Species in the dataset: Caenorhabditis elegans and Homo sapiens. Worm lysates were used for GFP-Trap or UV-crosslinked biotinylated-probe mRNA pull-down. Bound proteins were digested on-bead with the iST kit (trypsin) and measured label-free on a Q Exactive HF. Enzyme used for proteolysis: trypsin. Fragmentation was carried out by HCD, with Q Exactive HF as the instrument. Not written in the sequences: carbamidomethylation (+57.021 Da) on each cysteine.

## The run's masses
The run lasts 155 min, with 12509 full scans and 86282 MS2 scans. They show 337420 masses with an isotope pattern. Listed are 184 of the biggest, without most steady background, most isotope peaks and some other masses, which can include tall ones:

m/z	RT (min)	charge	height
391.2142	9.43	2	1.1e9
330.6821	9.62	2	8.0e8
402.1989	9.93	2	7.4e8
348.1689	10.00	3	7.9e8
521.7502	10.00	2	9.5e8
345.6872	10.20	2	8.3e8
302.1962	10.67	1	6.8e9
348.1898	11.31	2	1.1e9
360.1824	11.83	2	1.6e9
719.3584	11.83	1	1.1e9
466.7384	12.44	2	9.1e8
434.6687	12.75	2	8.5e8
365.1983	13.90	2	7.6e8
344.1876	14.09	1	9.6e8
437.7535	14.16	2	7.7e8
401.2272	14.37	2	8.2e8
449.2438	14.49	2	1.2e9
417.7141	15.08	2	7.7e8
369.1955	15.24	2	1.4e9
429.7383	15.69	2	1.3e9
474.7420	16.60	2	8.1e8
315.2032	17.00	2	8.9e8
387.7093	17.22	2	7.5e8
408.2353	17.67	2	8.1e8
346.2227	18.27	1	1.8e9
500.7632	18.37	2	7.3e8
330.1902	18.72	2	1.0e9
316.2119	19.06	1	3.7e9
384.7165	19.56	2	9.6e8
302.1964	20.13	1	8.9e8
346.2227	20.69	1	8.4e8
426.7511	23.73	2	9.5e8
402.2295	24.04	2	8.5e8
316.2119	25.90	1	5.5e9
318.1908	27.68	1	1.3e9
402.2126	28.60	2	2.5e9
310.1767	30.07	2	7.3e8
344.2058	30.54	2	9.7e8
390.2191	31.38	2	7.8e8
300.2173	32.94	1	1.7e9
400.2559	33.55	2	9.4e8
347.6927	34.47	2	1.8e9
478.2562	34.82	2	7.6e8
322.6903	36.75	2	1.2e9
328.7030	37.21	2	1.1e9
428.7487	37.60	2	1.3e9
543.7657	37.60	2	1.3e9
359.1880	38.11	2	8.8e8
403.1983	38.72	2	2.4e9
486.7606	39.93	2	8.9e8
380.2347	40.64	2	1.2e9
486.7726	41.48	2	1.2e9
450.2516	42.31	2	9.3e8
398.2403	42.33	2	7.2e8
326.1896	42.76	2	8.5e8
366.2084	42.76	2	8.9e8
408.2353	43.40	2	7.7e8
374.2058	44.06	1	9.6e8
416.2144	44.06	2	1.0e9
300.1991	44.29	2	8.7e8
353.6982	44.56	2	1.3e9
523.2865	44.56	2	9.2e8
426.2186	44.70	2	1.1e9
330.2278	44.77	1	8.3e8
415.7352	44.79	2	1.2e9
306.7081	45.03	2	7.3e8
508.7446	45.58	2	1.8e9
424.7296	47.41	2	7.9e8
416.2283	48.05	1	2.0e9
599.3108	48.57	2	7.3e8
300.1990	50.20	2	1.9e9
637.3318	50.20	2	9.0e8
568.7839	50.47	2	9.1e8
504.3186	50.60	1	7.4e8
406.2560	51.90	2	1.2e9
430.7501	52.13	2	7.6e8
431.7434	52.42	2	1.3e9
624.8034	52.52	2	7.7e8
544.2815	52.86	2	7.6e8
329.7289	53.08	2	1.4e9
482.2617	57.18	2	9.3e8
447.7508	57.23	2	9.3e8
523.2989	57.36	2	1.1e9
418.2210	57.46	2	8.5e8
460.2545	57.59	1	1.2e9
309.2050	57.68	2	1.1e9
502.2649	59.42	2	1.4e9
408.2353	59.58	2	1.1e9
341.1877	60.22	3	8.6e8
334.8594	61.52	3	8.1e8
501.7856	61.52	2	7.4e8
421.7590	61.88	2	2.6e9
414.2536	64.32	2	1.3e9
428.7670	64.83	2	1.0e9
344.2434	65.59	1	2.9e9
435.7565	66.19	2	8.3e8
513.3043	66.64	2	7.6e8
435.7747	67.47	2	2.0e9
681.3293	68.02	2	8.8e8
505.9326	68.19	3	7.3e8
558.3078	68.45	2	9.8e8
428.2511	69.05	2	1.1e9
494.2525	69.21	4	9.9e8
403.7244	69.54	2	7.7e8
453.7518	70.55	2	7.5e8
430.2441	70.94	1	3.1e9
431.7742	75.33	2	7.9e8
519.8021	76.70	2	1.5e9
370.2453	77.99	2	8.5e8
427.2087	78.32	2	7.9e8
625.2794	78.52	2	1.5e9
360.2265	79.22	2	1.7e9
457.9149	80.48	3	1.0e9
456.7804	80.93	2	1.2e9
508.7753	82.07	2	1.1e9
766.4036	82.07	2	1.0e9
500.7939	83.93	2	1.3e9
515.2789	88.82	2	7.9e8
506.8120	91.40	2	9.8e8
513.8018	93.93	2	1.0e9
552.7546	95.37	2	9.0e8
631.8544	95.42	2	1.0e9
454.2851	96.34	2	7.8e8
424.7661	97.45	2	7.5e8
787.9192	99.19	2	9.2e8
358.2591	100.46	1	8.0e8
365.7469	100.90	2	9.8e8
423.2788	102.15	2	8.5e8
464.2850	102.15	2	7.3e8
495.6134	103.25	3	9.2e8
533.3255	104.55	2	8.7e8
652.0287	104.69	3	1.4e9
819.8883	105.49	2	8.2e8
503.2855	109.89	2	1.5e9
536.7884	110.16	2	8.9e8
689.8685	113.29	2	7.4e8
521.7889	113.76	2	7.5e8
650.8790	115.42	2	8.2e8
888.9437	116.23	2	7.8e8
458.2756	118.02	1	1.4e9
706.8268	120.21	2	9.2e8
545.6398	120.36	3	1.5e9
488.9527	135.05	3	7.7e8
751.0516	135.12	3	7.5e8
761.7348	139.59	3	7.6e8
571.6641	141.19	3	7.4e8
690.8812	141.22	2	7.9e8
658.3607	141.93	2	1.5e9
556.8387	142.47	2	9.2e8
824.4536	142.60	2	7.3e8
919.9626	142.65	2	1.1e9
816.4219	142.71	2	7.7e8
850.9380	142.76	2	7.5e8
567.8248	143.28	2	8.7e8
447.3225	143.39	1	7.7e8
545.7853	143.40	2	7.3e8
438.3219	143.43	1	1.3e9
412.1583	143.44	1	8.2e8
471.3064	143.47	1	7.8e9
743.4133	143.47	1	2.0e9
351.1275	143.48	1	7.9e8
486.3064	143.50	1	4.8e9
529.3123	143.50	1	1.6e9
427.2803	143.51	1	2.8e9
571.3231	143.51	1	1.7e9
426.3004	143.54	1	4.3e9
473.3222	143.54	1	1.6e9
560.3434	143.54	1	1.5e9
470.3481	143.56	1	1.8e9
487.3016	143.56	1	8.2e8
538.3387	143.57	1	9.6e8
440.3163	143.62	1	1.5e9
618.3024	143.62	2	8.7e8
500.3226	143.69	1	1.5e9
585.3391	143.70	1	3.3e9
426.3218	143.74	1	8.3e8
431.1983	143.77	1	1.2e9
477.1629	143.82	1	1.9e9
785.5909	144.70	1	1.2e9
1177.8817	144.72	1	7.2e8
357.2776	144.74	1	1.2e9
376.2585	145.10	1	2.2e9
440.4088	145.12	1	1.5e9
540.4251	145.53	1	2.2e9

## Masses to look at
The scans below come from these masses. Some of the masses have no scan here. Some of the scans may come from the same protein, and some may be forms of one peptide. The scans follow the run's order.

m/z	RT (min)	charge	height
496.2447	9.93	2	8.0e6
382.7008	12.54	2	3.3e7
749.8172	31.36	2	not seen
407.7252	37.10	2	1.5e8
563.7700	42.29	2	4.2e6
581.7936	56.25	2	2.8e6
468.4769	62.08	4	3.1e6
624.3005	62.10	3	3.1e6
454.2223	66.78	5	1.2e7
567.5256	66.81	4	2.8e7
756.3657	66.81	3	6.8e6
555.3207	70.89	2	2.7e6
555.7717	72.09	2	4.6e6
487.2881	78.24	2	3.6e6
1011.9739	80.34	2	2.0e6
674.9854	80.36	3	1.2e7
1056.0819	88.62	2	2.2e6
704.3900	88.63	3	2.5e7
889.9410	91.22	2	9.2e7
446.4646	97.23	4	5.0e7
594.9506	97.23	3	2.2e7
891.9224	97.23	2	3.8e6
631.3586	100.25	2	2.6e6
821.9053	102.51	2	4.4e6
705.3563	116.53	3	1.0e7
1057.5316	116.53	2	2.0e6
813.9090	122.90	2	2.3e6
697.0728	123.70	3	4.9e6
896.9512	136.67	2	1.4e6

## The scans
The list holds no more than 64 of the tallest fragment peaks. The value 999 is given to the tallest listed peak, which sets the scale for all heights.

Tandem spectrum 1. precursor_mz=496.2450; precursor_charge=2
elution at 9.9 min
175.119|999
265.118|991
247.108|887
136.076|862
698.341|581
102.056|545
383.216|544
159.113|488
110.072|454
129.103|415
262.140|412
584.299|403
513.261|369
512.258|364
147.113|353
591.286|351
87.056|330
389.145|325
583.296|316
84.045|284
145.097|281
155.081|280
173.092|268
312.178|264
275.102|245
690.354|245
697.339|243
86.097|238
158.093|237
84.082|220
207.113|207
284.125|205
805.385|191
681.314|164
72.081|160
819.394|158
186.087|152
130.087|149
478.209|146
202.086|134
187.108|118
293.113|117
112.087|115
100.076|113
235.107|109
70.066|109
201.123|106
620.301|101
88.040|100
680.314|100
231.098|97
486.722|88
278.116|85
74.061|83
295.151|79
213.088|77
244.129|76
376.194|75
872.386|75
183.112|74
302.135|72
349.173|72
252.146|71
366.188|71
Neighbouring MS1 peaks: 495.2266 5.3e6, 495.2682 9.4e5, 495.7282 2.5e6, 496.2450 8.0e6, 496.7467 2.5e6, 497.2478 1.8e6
Peak labels:
y1	175.119
y3	376.194
y5	591.286
y6	690.354
y7	819.394
b2	173.092
b3	302.135
y1-NH3	158.093
b2-H2O	155.081
b3-H2O	284.125
a2	145.097
Imm-V	72.081
Imm-T	74.061
Imm-E-H2O	84.045
Imm-N	87.056
Imm-E	102.056
Imm-R-NH3	112.087
Call: ATEVSQNSR 0.99
From: Rap-GAP domain-containing protein (hgap-1, V6CLC2)
Likely also present: EYNAEAHR, charge 2, m/z 495.23; its peaks: b2 293.113, y2 312.178, y3 383.216, y4 512.258, y5 583.296, y6 697.339

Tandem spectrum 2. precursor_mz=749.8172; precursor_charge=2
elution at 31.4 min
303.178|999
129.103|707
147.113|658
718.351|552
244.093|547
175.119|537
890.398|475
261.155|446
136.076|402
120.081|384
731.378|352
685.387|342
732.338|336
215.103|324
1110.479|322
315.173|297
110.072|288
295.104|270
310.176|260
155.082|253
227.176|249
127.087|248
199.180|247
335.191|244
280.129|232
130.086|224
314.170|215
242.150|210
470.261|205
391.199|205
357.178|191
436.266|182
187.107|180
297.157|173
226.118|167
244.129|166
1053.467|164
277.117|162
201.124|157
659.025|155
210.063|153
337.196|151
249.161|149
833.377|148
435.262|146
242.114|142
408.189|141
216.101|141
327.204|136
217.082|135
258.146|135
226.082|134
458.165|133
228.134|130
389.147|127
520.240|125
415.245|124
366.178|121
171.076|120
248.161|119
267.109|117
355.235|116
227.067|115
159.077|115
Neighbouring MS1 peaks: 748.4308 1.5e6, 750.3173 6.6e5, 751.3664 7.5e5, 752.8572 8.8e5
Peak labels:
y1	175.119
y2	303.178
y7	718.351
y8	833.377
y9	890.398
y10	1053.467
y11	1110.479
b2	155.082
b3	242.114
b4	389.147
y8-H2O^2+	408.189
a2	127.087
int GSV-H2O	226.118
int GSV	244.129
Imm-Y	136.076
Call: GPSM[Oxidation]GYGN[Deamidated]GGSVDQR 0.98
From: SH3 domain-containing protein (eps-8, A0A4V6M3U0)

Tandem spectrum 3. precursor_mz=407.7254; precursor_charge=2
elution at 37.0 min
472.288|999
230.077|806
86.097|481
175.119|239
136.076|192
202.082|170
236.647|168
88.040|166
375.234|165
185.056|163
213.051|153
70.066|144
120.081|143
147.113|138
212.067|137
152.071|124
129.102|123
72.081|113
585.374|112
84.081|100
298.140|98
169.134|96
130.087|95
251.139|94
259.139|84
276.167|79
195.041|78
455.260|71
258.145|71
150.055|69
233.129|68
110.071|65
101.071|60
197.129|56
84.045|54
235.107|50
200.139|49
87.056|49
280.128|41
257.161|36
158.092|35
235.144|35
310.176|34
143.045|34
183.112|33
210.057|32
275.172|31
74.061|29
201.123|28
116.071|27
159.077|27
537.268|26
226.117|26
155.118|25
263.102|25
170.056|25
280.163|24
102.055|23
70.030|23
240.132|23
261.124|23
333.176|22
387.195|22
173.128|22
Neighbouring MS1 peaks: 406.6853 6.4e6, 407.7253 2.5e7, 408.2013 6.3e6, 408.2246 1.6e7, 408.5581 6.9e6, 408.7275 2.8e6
Peak labels:
y1	175.119
y2	276.167
y3	375.234
y4	472.288
y4^2+	236.647
y5	585.374
b2	230.077
y1-NH3	158.092
y2-NH3	259.139
y4-NH3	455.260
b2-H2O	212.067
b2-NH3	213.051
a1	88.040
a2	202.082
int PV-CO	169.134
int VT-CO	173.128
int VT-H2O	183.112
int PV	197.129
int VT	201.123
Imm-P	70.066
Imm-V	72.081
Imm-T	74.061
Imm-L/I	86.097
Imm-N	87.056
Call: DNLPVTR 0.80
From: NADH dehydrogenase [ubiquinone] iron-sulfur protein 4, mitochondrial (lpd-5, Q9N4L8), if the peptide is right

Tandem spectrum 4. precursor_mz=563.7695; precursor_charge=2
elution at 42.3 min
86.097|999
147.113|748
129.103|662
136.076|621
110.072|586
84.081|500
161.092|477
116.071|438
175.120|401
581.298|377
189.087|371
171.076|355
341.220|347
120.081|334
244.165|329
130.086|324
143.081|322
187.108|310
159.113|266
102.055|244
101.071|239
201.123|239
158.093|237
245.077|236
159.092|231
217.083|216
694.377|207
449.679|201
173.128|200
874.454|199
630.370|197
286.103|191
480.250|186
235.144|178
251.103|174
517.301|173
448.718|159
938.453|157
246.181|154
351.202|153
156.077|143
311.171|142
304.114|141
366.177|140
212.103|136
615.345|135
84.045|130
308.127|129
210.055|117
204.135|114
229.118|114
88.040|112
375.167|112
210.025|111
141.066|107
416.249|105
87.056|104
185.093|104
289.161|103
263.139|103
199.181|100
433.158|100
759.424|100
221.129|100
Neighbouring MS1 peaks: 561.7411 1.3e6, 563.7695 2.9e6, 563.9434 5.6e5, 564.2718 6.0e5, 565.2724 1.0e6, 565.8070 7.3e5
Peak labels:
y1	147.113
y2	246.181
y4	480.250
y5	581.298
y6	694.377
y8	938.453
b2	189.087
b3	304.114
b4	433.158
y1-H2O	129.103
y1-NH3	130.086
y4-CH4SO	416.249
y5-CH4SO	517.301
y7-CH4SO	759.424
y8-CH4SO	874.454
b2-H2O	171.076
b3-H2O	286.103
a2	161.092
Imm-E-H2O	84.045
Imm-K-NH3	84.081
Imm-L/I	86.097
Imm-D	88.040
Imm-E	102.055
Call: STDELTSM[Oxidation]VK 0.99
From: 2-hydroxyacyl-CoA lyase 2 (T26C12.1, O61856)

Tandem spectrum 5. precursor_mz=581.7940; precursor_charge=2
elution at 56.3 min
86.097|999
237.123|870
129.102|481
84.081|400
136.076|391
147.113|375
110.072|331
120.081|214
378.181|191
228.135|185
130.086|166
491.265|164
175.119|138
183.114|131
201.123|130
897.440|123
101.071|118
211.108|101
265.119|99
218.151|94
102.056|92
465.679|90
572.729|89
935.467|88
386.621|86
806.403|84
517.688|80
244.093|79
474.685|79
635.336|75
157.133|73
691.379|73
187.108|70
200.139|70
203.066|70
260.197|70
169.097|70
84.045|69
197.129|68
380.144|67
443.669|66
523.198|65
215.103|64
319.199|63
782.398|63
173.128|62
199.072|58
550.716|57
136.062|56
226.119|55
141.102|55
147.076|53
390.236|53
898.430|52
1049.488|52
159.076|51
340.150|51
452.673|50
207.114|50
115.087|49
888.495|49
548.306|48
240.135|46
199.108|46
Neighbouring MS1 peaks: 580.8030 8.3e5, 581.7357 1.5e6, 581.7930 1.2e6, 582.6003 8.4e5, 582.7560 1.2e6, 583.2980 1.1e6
Peak labels:
y1	147.113
y2	218.151
y3	378.181
y4	491.265
y6	691.379
y7	806.403
y8	935.467
y9	1049.488
b2	228.135
y1-H2O	129.102
y1-NH3	130.086
y2-NH3	201.123
b2-NH3	211.108
b3-NH3	340.150
a2	200.139
Imm-E-H2O	84.045
Imm-K-NH3	84.081
Imm-L/I	86.097
Imm-E	102.056
Call: INEDTVICAK 0.99
From: P-granule-associated protein deps-1 (deps-1, Q9N303)

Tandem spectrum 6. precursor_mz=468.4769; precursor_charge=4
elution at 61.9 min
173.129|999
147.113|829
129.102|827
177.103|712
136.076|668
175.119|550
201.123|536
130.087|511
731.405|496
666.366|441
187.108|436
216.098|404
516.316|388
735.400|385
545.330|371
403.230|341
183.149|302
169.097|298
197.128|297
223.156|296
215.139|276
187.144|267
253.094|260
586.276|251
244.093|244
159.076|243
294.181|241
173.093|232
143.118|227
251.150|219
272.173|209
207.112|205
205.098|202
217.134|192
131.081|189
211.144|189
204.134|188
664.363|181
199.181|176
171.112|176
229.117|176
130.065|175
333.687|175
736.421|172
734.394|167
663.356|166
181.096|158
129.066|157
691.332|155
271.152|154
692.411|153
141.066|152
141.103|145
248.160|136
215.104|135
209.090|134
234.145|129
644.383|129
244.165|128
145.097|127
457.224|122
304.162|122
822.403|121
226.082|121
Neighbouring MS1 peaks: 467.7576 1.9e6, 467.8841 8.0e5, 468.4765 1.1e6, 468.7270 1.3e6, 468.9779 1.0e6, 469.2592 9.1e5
Peak labels:
y1	147.113
y5	666.366
y5^2+	333.687
b2	271.152
b3	457.224
b3^2+	229.117
b4	586.276
y1-H2O	129.102
y1-NH3	130.087
Call: NRWEFDVEEPHERK 0.90
From: NADH dehydrogenase [ubiquinone] iron-sulfur protein 4, mitochondrial (lpd-5, Q9N4L8)

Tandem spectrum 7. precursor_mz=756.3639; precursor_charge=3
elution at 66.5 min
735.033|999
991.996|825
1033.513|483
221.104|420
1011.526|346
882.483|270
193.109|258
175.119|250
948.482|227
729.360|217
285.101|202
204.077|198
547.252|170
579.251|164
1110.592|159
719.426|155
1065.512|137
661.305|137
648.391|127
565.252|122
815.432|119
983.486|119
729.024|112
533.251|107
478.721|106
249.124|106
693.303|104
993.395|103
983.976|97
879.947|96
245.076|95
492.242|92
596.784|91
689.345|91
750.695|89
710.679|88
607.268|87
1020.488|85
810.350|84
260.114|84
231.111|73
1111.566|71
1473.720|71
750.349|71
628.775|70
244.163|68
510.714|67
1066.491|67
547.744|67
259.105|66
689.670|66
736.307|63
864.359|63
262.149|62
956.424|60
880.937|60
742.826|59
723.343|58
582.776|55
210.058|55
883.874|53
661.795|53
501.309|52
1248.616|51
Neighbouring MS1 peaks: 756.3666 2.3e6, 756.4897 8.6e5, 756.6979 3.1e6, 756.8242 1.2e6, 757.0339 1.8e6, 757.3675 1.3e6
Peak labels:
y1	175.119
y4	501.309
y5	648.391
y6	719.426
y7	882.483
y8	1011.526
y9	1110.592
y12	1473.720
y13^2+	815.432
y14^2+	879.947
y15^2+	948.482
y16^2+	991.996
y17^2+	1065.512
y17^3+	710.679
b2	285.101
b8^2+	510.714
b9^2+	579.251
b10^2+	628.775
b11^2+	693.303
b13^2+	810.350
b14^2+	883.874
y16-NH3^2+	983.486
y17-CH4SO^2+	1033.513
b2-CH4SO	221.104
prec-CH4SO^3+	735.033
prec-H2O^3+	750.349
prec-NH3^3+	750.695
Call: HM[Oxidation]SHERPEHVEYAFLNVR 0.99
From: Cytochrome c oxidase subunit 6A, mitochondrial (cox-6A, Q20779)

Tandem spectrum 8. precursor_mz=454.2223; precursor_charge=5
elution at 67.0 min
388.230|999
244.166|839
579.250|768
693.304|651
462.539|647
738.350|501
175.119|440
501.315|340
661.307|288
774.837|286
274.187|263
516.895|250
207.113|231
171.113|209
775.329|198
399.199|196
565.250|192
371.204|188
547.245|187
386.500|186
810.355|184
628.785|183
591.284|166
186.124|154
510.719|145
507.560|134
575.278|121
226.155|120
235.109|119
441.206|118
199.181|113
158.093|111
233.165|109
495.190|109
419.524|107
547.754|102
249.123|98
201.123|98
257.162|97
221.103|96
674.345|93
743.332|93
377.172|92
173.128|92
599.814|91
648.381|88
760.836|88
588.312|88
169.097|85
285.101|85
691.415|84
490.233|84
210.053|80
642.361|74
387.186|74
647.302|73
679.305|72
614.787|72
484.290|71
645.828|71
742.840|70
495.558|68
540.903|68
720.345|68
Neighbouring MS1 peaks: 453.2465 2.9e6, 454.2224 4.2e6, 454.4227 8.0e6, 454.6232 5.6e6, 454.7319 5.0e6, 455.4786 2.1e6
Same neutral mass as scan 7, in a different charge state and at about the same time. Recurring here: scan 7's b8^2+, b9^2+, b10^2+, b11^2+, b13^2+, y1, y4 and y5.
Peak labels:
y1	175.119
y2	274.187
y3	388.230
y4	501.315
y5	648.381
b2	285.101
b8^2+	510.719
b9^2+	579.250
b9^3+	386.500
b10^2+	628.785
b10^3+	419.524
b11^2+	693.304
b11^3+	462.539
b12^2+	774.837
b12^3+	516.895
b13^2+	810.355
y1-NH3	158.093
y2-NH3	257.162
y3-NH3	371.204
y4-NH3	484.290
b2-CH4SO	221.103
int YA-CO	207.113
int YA	235.109
Call: HM[Oxidation]SHERPEHVEYAFLNVR 0.99
From: Cytochrome c oxidase subunit 6A, mitochondrial (cox-6A, Q20779)

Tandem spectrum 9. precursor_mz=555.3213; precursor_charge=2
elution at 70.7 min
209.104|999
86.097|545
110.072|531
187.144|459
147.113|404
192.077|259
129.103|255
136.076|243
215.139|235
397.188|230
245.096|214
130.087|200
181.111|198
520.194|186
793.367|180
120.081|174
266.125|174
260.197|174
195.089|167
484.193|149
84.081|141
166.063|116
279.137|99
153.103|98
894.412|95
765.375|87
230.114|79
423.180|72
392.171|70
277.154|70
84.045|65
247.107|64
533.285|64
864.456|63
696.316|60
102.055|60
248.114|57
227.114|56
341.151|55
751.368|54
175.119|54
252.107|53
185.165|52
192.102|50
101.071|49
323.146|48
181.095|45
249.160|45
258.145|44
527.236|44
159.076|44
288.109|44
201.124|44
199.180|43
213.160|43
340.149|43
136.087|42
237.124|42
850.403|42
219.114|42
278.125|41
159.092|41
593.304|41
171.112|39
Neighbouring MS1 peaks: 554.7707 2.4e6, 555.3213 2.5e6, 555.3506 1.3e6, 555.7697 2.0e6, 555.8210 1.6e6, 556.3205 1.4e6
Peak labels:
y1	147.113
y2	260.197
b2	195.089
b3	252.107
b6	593.304
b8	751.368
y1-H2O	129.103
y1-NH3	130.087
int VAS	258.145
Imm-E-H2O	84.045
Imm-K-NH3	84.081
Imm-L/I	86.097
Imm-E	102.055
Imm-H	110.072
Call: HGGELVASVLK 0.99
From: 2-hydroxyacyl-CoA lyase 2 (T26C12.1, O61856)

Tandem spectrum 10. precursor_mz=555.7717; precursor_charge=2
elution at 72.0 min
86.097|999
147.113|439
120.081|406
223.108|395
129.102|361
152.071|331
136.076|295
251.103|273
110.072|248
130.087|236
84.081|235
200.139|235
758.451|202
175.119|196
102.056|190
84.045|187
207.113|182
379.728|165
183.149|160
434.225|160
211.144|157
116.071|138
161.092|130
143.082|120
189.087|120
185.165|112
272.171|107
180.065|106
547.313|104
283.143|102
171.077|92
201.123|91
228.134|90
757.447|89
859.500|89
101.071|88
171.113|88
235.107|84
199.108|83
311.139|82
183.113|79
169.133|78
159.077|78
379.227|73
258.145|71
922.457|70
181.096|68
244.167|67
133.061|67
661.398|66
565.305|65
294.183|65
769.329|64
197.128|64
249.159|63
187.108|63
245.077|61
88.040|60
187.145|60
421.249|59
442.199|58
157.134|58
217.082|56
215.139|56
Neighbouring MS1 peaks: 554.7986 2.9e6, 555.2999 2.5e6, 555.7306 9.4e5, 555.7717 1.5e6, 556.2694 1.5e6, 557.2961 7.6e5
Against scan 4, the neutral mass is about 16.00 Da lighter. Recurring here: scan 4's b2 and y1. Moved by the same mass: that scan's y5 to 565.305, y8 to 922.457.
Peak labels:
y1	147.113
y5	565.305
y8	922.457
b2	189.087
y1-H2O	129.102
y1-NH3	130.087
b2-H2O	171.077
a2	161.092
Imm-E-H2O	84.045
Imm-K-NH3	84.081
Imm-L/I	86.097
Imm-D	88.040
Imm-E	102.056
Call: STDELTSMVK 0.90
From: 2-hydroxyacyl-CoA lyase 2 (T26C12.1, O61856)

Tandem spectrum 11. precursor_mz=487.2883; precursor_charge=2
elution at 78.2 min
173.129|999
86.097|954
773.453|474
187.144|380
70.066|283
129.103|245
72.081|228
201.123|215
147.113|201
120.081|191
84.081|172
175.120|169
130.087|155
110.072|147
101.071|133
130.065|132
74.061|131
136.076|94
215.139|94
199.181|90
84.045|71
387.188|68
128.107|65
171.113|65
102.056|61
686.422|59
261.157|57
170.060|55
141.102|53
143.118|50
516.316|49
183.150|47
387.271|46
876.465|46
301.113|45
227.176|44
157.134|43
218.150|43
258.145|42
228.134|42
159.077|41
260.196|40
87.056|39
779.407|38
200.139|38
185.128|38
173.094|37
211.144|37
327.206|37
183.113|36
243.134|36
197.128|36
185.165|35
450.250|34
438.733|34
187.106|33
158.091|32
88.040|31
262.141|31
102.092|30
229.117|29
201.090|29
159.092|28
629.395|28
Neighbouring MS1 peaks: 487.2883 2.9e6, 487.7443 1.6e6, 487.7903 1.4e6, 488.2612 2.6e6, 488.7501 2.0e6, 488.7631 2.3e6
Peak labels:
y1	175.120
y3	387.271
y4	516.316
y5	629.395
y6	686.422
y7	773.453
b2	201.123
y1-NH3	158.091
b2-H2O	183.113
a1	74.061
a2	173.129
int GL-CO	143.118
int GL	171.113
int VS	187.106
int LE-CO	215.139
int LE	243.134
int SGL	258.145
int SGLE	387.188
Imm-V	72.081
Imm-E-H2O	84.045
Imm-L/I	86.097
Imm-E	102.056
Call: TVSGLEIVR 0.99
From: Large ribosomal subunit protein uL3m (mrps-18C, P49404)

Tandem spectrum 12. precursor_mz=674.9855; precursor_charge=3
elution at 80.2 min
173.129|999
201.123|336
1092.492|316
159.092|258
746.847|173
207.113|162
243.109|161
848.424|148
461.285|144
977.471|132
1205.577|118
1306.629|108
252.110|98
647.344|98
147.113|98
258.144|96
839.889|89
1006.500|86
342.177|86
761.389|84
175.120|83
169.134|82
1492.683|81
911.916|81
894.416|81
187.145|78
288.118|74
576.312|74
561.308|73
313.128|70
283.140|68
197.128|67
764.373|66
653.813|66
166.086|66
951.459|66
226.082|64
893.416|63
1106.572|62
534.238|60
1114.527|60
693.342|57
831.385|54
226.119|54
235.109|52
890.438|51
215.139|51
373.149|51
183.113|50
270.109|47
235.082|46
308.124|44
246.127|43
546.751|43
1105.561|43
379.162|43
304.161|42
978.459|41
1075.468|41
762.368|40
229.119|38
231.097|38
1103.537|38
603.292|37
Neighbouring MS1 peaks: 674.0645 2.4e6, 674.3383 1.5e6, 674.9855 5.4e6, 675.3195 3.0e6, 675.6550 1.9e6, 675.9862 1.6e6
Peak labels:
y1	147.113
y4	461.285
y5	576.312
y6	647.344
y7	761.389
y8	848.424
y9	977.471
y10	1092.492
y10^2+	546.751
y11	1205.577
y11^2+	603.292
y12	1306.629
y12^2+	653.813
y14	1492.683
y14^2+	746.847
y15^2+	839.889
y17^2+	911.916
b2	201.123
b3	258.144
y10-NH3	1075.468
b2-H2O	183.113
a2	173.129
int TI-CO	187.145
int TI-H2O	197.128
int TI	215.139
int ID	229.119
int ET	231.097
int GET-H2O	270.109
int GET	288.118
int WGE	373.149
Imm-W	159.092
Call: SLGSWGETIDESNADSARK 0.99
From: 2-hydroxyacyl-CoA lyase 2 (T26C12.1, O61856)
Likely also present: NQVLEAASSCLR, charge 2, m/z 674.34; its peaks: y1 175.120, b2 243.109, b3 342.177, y7 764.373, y8 893.416, y9 1006.500, y10 1105.561

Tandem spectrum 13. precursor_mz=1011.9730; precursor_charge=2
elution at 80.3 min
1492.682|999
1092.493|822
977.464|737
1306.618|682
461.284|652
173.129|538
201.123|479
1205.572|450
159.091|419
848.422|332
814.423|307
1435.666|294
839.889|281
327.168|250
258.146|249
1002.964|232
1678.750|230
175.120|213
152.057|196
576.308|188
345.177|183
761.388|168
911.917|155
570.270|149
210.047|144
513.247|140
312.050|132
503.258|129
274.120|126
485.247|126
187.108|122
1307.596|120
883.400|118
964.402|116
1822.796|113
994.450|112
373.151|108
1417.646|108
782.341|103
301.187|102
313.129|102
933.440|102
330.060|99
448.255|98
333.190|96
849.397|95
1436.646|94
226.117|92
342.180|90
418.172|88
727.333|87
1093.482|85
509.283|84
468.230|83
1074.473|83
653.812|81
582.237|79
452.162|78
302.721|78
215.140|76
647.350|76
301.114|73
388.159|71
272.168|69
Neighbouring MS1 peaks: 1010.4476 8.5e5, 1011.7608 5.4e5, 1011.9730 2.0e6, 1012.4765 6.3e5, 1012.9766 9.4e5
The same neutral mass as scan 12, in a different charge state and at about the same time. Recurring here: that scan's y9, y10, y11, y12, y12^2+, y14, y15^2+ and y17^2+.
Peak labels:
y4	461.284
y5	576.308
y6	647.350
y7	761.388
y8	848.422
y9	977.464
y10	1092.493
y11	1205.572
y12	1306.618
y12^2+	653.812
y13	1435.666
y14	1492.682
y15	1678.750
y15^2+	839.889
y16^2+	883.400
y17	1822.796
y17^2+	911.917
b2	201.123
b3	258.146
b4	345.177
y10-H2O	1074.473
y13-H2O	1417.646
b4-H2O	327.168
b5-H2O	513.247
b6-H2O	570.270
a2	173.129
prec-H2O^2+	1002.964
int TI	215.140
int SW	274.120
int NAD	301.114
int WGE	373.151
int GSWG	388.159
Imm-W	159.091
Call: SLGSWGETIDESNADSARK 0.99
From: 2-hydroxyacyl-CoA lyase 2 (T26C12.1, O61856)

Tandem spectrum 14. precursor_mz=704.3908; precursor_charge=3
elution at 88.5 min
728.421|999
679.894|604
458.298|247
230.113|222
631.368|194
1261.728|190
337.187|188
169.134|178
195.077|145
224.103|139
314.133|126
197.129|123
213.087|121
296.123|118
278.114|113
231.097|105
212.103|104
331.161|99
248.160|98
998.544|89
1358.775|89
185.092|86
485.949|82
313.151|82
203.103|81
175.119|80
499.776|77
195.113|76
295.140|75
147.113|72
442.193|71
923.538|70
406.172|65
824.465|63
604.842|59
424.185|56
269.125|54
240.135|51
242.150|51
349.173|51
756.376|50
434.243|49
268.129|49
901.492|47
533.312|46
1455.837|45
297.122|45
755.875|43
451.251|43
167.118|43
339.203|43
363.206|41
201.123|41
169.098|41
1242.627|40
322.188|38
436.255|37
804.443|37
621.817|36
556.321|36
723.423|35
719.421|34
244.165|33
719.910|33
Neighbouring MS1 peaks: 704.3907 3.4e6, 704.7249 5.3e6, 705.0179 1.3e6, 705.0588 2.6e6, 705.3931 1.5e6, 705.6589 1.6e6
Peak labels:
y1	147.113
y2	248.160
y4	458.298
y6	723.423
y7	824.465
y8	923.538
y12	1261.728
y12^2+	631.368
y13	1358.775
y13^2+	679.894
y14	1455.837
y14^2+	728.421
b2	231.097
y14-H2O^2+	719.421
y14-NH3^2+	719.910
b2-H2O	213.087
b3-H2O	314.133
b4-H2O	442.193
a2	203.103
int PP-CO	167.118
int PA	169.098
int PV-CO	169.134
int PP	195.113
int PV	197.129
int VT	201.123
int TQ-H2O	212.103
int TQ	230.113
int PAA	240.135
int AAV	242.150
int TTQ-H2O	313.151
int TTQ	331.161
int PPAA	337.187
int QPI	339.203
int PPPA	363.206
int PPPAA	434.243
int PPAAV	436.255
int PPPAAV	533.312
Call: ETTQPVPPPAAVVTHQPITK 0.99
From: SH3 domain-containing protein (eps-8, A0A4V6M3U0)

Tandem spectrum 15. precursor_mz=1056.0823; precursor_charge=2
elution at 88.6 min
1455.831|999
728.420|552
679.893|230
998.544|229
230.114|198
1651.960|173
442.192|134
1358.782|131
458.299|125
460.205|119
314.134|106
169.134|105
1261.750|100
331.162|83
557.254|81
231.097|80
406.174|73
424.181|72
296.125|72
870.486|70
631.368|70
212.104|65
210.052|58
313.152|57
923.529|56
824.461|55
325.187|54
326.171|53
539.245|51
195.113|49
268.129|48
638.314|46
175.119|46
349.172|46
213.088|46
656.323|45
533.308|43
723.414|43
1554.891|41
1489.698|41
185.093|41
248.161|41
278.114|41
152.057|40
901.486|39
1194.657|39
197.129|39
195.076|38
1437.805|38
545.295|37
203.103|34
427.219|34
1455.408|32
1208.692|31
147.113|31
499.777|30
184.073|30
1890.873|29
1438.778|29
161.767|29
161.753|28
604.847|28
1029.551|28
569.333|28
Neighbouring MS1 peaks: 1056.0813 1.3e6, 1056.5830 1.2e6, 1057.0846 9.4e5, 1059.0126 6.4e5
The same neutral mass as scan 14, at another charge and at about the same time. Recurring here: that scan's y6, y7, y8, y12^2+, y13, y13^2+, y14 and y14^2+.
Peak labels:
y1	147.113
y2	248.161
y4	458.299
y6	723.414
y7	824.461
y8	923.529
y12^2+	631.368
y13	1358.782
y13^2+	679.893
y14	1455.831
y14^2+	728.420
y15	1554.891
y16	1651.960
b2	231.097
b4	460.205
b5	557.254
b6	656.323
y5-NH3	569.333
y14-H2O	1437.805
b2-H2O	213.088
b3-H2O	314.134
b4-H2O	442.192
b5-H2O	539.245
b6-H2O	638.314
a2	203.103
int PV-CO	169.134
int PP	195.113
int PV	197.129
int TQ-H2O	212.104
int TQ	230.114
int TTQ-H2O	313.152
int QPV	325.187
int TTQ	331.162
int PPPAAV	533.308
Call: ETTQPVPPPAAVVTHQPITK 0.99
From: SH3 domain-containing protein (eps-8, A0A4V6M3U0)

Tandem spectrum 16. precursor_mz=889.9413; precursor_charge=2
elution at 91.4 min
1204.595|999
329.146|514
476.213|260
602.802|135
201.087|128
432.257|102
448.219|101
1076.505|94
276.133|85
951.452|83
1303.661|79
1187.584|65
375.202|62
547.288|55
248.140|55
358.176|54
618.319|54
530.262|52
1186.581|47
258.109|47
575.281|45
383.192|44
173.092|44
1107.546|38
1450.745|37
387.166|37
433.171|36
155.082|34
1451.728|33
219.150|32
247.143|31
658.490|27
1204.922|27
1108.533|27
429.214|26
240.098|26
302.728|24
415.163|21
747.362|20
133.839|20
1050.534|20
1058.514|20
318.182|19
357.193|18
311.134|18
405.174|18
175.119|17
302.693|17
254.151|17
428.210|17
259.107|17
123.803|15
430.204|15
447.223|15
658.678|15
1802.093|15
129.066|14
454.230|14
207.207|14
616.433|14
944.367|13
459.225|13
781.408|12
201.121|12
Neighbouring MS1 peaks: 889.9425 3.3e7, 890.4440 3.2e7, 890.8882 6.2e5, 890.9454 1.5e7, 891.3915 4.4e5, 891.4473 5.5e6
Peak labels:
y3	432.257
y4	547.288
y5	618.319
y6	747.362
y8	951.452
y10	1107.546
y11	1204.595
y11^2+	602.802
y12	1303.661
y13	1450.745
b2	201.087
b3	329.146
b4	476.213
b5	575.281
y4-NH3	530.262
y11-H2O	1186.581
b3-H2O	311.134
a2	173.092
a4	448.219
int PG	155.082
int FV-CO	219.150
int EQ-H2O	240.098
int FV	247.143
int QF-CO	248.140
int VPG	254.151
int EQ	258.109
int QF	276.133
int QFV	375.202
int EQF-H2O	387.166
int EQF	405.174
y11-H2O iso1	1187.584
Call: AEQFVPGVGFEADREK 0.99
From: Cytochrome c oxidase subunit 6A, mitochondrial (cox-6A, Q20779)

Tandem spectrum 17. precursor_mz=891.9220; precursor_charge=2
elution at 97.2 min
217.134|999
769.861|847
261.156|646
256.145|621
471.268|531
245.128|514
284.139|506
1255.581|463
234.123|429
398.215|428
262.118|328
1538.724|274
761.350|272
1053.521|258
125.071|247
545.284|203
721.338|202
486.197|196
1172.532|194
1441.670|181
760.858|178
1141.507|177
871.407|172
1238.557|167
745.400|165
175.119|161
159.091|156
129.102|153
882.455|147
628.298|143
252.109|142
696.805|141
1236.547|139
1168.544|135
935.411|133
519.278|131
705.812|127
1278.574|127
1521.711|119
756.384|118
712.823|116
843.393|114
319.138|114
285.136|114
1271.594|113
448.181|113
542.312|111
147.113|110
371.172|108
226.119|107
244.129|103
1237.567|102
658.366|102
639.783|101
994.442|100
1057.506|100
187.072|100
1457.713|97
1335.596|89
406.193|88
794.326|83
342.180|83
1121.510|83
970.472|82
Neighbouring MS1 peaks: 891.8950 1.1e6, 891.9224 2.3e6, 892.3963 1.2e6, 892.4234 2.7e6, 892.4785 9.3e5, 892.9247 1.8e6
Peak labels:
y1	147.113
y2	261.156
y3	398.215
y4	545.284
y5	658.366
y6	745.400
y7	882.455
y9	1053.521
y10	1168.544
y11	1255.581
y11^2+	628.298
y12	1441.670
y12^2+	721.338
y13	1538.724
y13^2+	769.861
y14^2+	843.393
b2	245.128
b3	342.180
b11	1238.557
y1-H2O	129.102
y2-NH3	244.129
y11-H2O	1237.567
y12-NH3^2+	712.823
y13-H2O^2+	760.858
y13-NH3^2+	761.350
a2	217.134
int NH	252.109
int PW-CO	256.145
int PW	284.139
int FH	285.136
int PWS	371.172
int PWSD	486.197
Imm-W	159.091
Call: PFPWSDGNHSLFHNK 0.99
From: Cytochrome c oxidase subunit 6A, mitochondrial (cox-6A, Q20779)

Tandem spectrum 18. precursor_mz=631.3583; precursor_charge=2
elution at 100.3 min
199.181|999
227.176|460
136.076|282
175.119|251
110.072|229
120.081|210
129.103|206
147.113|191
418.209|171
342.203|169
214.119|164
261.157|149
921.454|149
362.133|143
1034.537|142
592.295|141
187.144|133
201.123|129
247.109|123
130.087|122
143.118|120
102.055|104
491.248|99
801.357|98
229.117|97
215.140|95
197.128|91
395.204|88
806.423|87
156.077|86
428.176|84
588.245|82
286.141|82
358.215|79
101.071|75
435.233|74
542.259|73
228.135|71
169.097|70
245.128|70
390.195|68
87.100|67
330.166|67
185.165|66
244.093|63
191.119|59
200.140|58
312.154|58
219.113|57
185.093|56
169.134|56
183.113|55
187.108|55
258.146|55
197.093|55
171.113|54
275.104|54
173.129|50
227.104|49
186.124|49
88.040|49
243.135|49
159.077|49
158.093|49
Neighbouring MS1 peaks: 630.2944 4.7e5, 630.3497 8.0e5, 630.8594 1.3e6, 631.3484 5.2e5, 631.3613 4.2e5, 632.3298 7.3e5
Peak labels:
y1	147.113
y3	390.195
y4	491.248
y5	592.295
y7	806.423
y8	921.454
y9	1034.537
b2	227.176
y1-H2O	129.103
y1-NH3	130.087
y2-H2O	258.146
y7-NH3^2+	395.204
a2	199.181
int LDT-H2O	312.154
int LDT	330.166
int LLD	342.203
Imm-D	88.040
Imm-E	102.055
Call: ILLDTLTTNEK with an M+1 precursor 0.99
From: Rap-GAP domain-containing protein (hgap-1, V6CLC2)

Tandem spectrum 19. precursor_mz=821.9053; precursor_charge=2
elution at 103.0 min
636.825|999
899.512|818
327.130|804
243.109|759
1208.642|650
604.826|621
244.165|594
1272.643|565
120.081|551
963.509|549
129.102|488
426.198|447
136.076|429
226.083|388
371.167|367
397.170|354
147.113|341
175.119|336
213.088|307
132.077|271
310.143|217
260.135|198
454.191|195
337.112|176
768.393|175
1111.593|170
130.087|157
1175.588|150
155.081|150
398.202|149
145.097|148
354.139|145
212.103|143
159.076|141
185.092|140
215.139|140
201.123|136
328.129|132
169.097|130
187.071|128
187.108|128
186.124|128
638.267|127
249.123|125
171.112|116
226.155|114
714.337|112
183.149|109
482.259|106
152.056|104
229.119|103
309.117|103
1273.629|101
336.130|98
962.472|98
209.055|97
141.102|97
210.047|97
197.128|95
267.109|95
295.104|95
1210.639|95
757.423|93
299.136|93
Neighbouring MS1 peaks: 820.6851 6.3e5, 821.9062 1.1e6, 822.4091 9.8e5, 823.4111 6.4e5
Peak labels:
y1	175.119
y8	963.509
y8^2+	482.259
y10	1175.588
y11	1272.643
y11^2+	636.825
b2	243.109
b3	371.167
y8-CH4SO	899.512
y10-CH4SO	1111.593
y11-CH4SO	1208.642
y11-CH4SO^2+	604.826
b2-NH3	226.083
b3-NH3	354.139
int PPD	310.143
int DPN	327.130
Imm-F	120.081
Call: NQQPPDPNGILFM[Oxidation]R 0.90
From: SH3 domain-containing protein (eps-8, A0A4V6M3U0)

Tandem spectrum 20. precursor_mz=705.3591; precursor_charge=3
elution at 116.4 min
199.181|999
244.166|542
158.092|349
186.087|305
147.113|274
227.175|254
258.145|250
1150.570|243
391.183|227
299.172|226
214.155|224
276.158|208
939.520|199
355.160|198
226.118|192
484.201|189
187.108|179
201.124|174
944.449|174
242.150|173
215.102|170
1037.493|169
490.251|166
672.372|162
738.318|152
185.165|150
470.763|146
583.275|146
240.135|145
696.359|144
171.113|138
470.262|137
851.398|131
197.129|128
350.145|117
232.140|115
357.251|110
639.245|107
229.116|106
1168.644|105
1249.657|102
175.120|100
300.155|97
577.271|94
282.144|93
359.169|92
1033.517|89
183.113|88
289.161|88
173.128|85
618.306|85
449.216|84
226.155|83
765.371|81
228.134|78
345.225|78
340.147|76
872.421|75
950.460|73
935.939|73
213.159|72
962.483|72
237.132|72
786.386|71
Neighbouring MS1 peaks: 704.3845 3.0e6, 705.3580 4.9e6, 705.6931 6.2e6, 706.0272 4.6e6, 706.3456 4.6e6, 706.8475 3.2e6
Peak labels:
y1	147.113
y2	276.158
y3	391.183
y4	490.251
y5	618.306
y6	765.371
y8	950.460
y9	1037.493
y10	1150.570
y11	1249.657
y14^2+	786.386
y16^2+	872.421
y18^2+	944.449
b2	227.175
y2-H2O	258.145
y18-NH3^2+	935.939
b7-NH3	583.275
a2	199.181
Call: LLGSGN[Deamidated]GQHVLSNAFQVDEK 0.98
From: 2-hydroxyacyl-CoA lyase 2 (T26C12.1, O61856)

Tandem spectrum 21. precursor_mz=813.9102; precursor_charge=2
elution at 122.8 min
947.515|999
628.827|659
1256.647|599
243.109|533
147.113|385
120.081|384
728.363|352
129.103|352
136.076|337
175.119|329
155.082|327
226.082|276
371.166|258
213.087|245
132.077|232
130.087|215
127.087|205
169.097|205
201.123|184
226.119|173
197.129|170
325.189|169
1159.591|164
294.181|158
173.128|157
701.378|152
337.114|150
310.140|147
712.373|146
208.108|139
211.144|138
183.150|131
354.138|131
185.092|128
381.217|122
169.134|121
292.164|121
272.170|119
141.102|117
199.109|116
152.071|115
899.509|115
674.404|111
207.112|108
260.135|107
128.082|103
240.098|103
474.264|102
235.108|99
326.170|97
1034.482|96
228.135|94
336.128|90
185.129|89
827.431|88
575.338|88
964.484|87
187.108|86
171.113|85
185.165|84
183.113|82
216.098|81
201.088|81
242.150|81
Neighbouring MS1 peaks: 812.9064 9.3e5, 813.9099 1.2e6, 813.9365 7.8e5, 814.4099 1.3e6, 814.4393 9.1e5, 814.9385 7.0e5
Against scan 19, the neutral mass is about 15.99 Da lighter. The peaks in common include scan 19's b2, b3 and y1. Shifted by that mass, divided by the ion's charge: that scan's y8 to 947.515, y8^2+ to 474.264, y10 to 1159.591, y11 to 1256.647, y11^2+ to 628.827.
Peak labels:
y1	175.119
y8	947.515
y8^2+	474.264
y10	1159.591
y11	1256.647
y11^2+	628.827
b2	243.109
b3	371.166
b2-NH3	226.082
b3-NH3	354.138
int PPD	310.140
Imm-F	120.081
Call: NQQPPDPNGILFMR 0.90
From: SH3 domain-containing protein (eps-8, A0A4V6M3U0)

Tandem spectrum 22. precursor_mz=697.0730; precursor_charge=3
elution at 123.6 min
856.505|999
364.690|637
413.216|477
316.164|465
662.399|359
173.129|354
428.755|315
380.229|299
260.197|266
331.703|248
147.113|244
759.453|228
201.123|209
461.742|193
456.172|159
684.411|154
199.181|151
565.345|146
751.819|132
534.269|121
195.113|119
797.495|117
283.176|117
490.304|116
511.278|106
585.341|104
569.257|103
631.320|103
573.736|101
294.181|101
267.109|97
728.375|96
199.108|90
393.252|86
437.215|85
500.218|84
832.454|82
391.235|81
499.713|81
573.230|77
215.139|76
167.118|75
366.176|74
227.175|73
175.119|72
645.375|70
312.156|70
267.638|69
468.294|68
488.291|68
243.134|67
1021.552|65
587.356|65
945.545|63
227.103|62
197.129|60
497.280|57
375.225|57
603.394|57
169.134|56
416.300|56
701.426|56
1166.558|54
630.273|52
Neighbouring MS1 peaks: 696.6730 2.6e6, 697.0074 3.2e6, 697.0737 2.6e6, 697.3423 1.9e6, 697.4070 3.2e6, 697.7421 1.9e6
Peak labels:
y1	175.119
y4	468.294
y5	565.345
y5^2+	283.176
y6	662.399
y6^2+	331.703
y7	759.453
y7^2+	380.229
y8	856.505
y8^2+	428.755
b2	267.109
b3	366.176
b4	437.215
b5	534.269
b5^2+	267.638
b6	631.320
b6^2+	316.164
b7	728.375
b7^2+	364.690
b8^2+	413.216
b9^2+	461.742
b10	1021.552
b10^2+	511.278
y6-NH3	645.375
int PP-CO	167.118
int PV-CO	169.134
int PP	195.113
int PV	197.129
int PPV	294.181
int PPPV	391.235
int PPVV	393.252
int PPPVV	490.304
int PPPPPV	585.341
int PPPPVV	587.356
Call: EHVAPPPPPVVIPPPPPPVR 0.98
From: SH3 domain-containing protein (eps-8, A0A4V6M3U0)

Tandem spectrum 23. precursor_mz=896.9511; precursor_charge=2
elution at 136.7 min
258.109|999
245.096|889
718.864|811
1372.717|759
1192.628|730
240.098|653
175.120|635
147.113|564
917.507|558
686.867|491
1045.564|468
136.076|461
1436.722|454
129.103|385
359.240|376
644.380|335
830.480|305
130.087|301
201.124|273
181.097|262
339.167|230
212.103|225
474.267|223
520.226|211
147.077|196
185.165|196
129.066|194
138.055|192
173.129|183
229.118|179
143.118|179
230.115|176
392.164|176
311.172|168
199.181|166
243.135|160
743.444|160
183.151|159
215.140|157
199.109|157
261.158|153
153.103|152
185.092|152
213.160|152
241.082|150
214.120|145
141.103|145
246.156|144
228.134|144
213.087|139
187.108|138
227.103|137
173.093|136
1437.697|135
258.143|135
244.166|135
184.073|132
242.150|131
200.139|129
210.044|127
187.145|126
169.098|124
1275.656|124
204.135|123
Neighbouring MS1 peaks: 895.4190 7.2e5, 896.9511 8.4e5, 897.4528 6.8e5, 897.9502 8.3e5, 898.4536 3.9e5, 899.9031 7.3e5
Peak labels:
y1	175.120
y2	246.156
y3	359.240
y4	474.267
y6	644.380
y7	743.444
y8	830.480
y9	917.507
y10	1045.564
y11	1192.628
y13	1436.722
y13^2+	718.864
b2	258.109
y13-CH4SO	1372.717
y13-CH4SO^2+	686.867
b2-H2O	240.098
b2-NH3	241.082
b3-H2O	339.167
a2	230.115
int SV-H2O	169.098
int SV	187.108
int QV-CO	200.139
int DL-CO	201.124
int QV	228.134
int DL	229.118
int PM[Oxidation]	245.096
int SVA	258.143
int PM[Oxidation]F	392.164
int PM[Oxidation]FQ	520.226
Call: EQVPM[Oxidation]FQSSVAVDLAR 0.99
From: 2-hydroxyacyl-CoA lyase 2 (T26C12.1, O61856)

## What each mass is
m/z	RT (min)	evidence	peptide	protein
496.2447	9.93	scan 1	ATEVSQNSR	hgap-1
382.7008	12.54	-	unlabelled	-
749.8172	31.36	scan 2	GPSM[Oxidation]GYGN[Deamidated]GGSVDQR	eps-8
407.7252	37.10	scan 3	DNLPVTR (uncertain)	lpd-5, if the peptide is right
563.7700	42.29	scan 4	STDELTSM[Oxidation]VK	T26C12.1
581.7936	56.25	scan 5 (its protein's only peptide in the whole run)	INEDTVICAK	deps-1 (rests on one peptide)
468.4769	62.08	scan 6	NRWEFDVEEPHERK	lpd-5
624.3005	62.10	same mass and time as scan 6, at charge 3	NRWEFDVEEPHERK	lpd-5
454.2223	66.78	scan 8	HM[Oxidation]SHERPEHVEYAFLNVR	cox-6A
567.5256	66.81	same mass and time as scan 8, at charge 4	HM[Oxidation]SHERPEHVEYAFLNVR	cox-6A
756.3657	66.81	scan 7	HM[Oxidation]SHERPEHVEYAFLNVR	cox-6A
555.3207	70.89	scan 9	HGGELVASVLK	T26C12.1
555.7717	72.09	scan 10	STDELTSMVK	T26C12.1
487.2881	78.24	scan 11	TVSGLEIVR	mrps-18C
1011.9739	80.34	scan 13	SLGSWGETIDESNADSARK	T26C12.1
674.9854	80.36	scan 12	SLGSWGETIDESNADSARK	T26C12.1
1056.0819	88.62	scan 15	ETTQPVPPPAAVVTHQPITK	eps-8
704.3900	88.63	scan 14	ETTQPVPPPAAVVTHQPITK	eps-8
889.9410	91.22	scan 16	AEQFVPGVGFEADREK	cox-6A
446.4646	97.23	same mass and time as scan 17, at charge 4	PFPWSDGNHSLFHNK	cox-6A
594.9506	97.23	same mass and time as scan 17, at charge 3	PFPWSDGNHSLFHNK	cox-6A
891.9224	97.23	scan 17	PFPWSDGNHSLFHNK	cox-6A
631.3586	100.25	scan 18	ILLDTLTTNEK with an M+1 precursor	hgap-1
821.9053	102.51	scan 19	NQQPPDPNGILFM[Oxidation]R	eps-8
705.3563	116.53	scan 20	LLGSGN[Deamidated]GQHVLSNAFQVDEK	T26C12.1
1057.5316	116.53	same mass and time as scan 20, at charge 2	LLGSGN[Deamidated]GQHVLSNAFQVDEK	T26C12.1
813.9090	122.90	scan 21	NQQPPDPNGILFMR	eps-8
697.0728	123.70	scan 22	EHVAPPPPPVVIPPPPPPVR	eps-8
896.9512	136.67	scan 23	EQVPM[Oxidation]FQSSVAVDLAR	T26C12.1

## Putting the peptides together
- Scans 1 and 18: 2 peptides of Rap-GAP domain-containing protein (hgap-1, V6CLC2). These scans cover residues 34-44 and 543-551 of its 1306 residues.
- Scans 2, 14, 15, 19, 21 and 22: 4 peptides of SH3 domain-containing protein (eps-8, A0A4V6M3U0). These scans cover residues 82-96, 320-333, 569-588 and 742-761 of its 943 residues.
- Scans 4, 9, 10, 12, 13, 20 and 23: 5 peptides of 2-hydroxyacyl-CoA lyase 2 (T26C12.1, O61856). These scans cover residues 24-53, 57-67, 564-579 and 588-606 of its 640 residues.
- Scans 7, 8, 16 and 17: 3 peptides of Cytochrome c oxidase subunit 6A, mitochondrial (cox-6A, Q20779). These scans cover residues 77-94 and 97-127 of its 128 residues.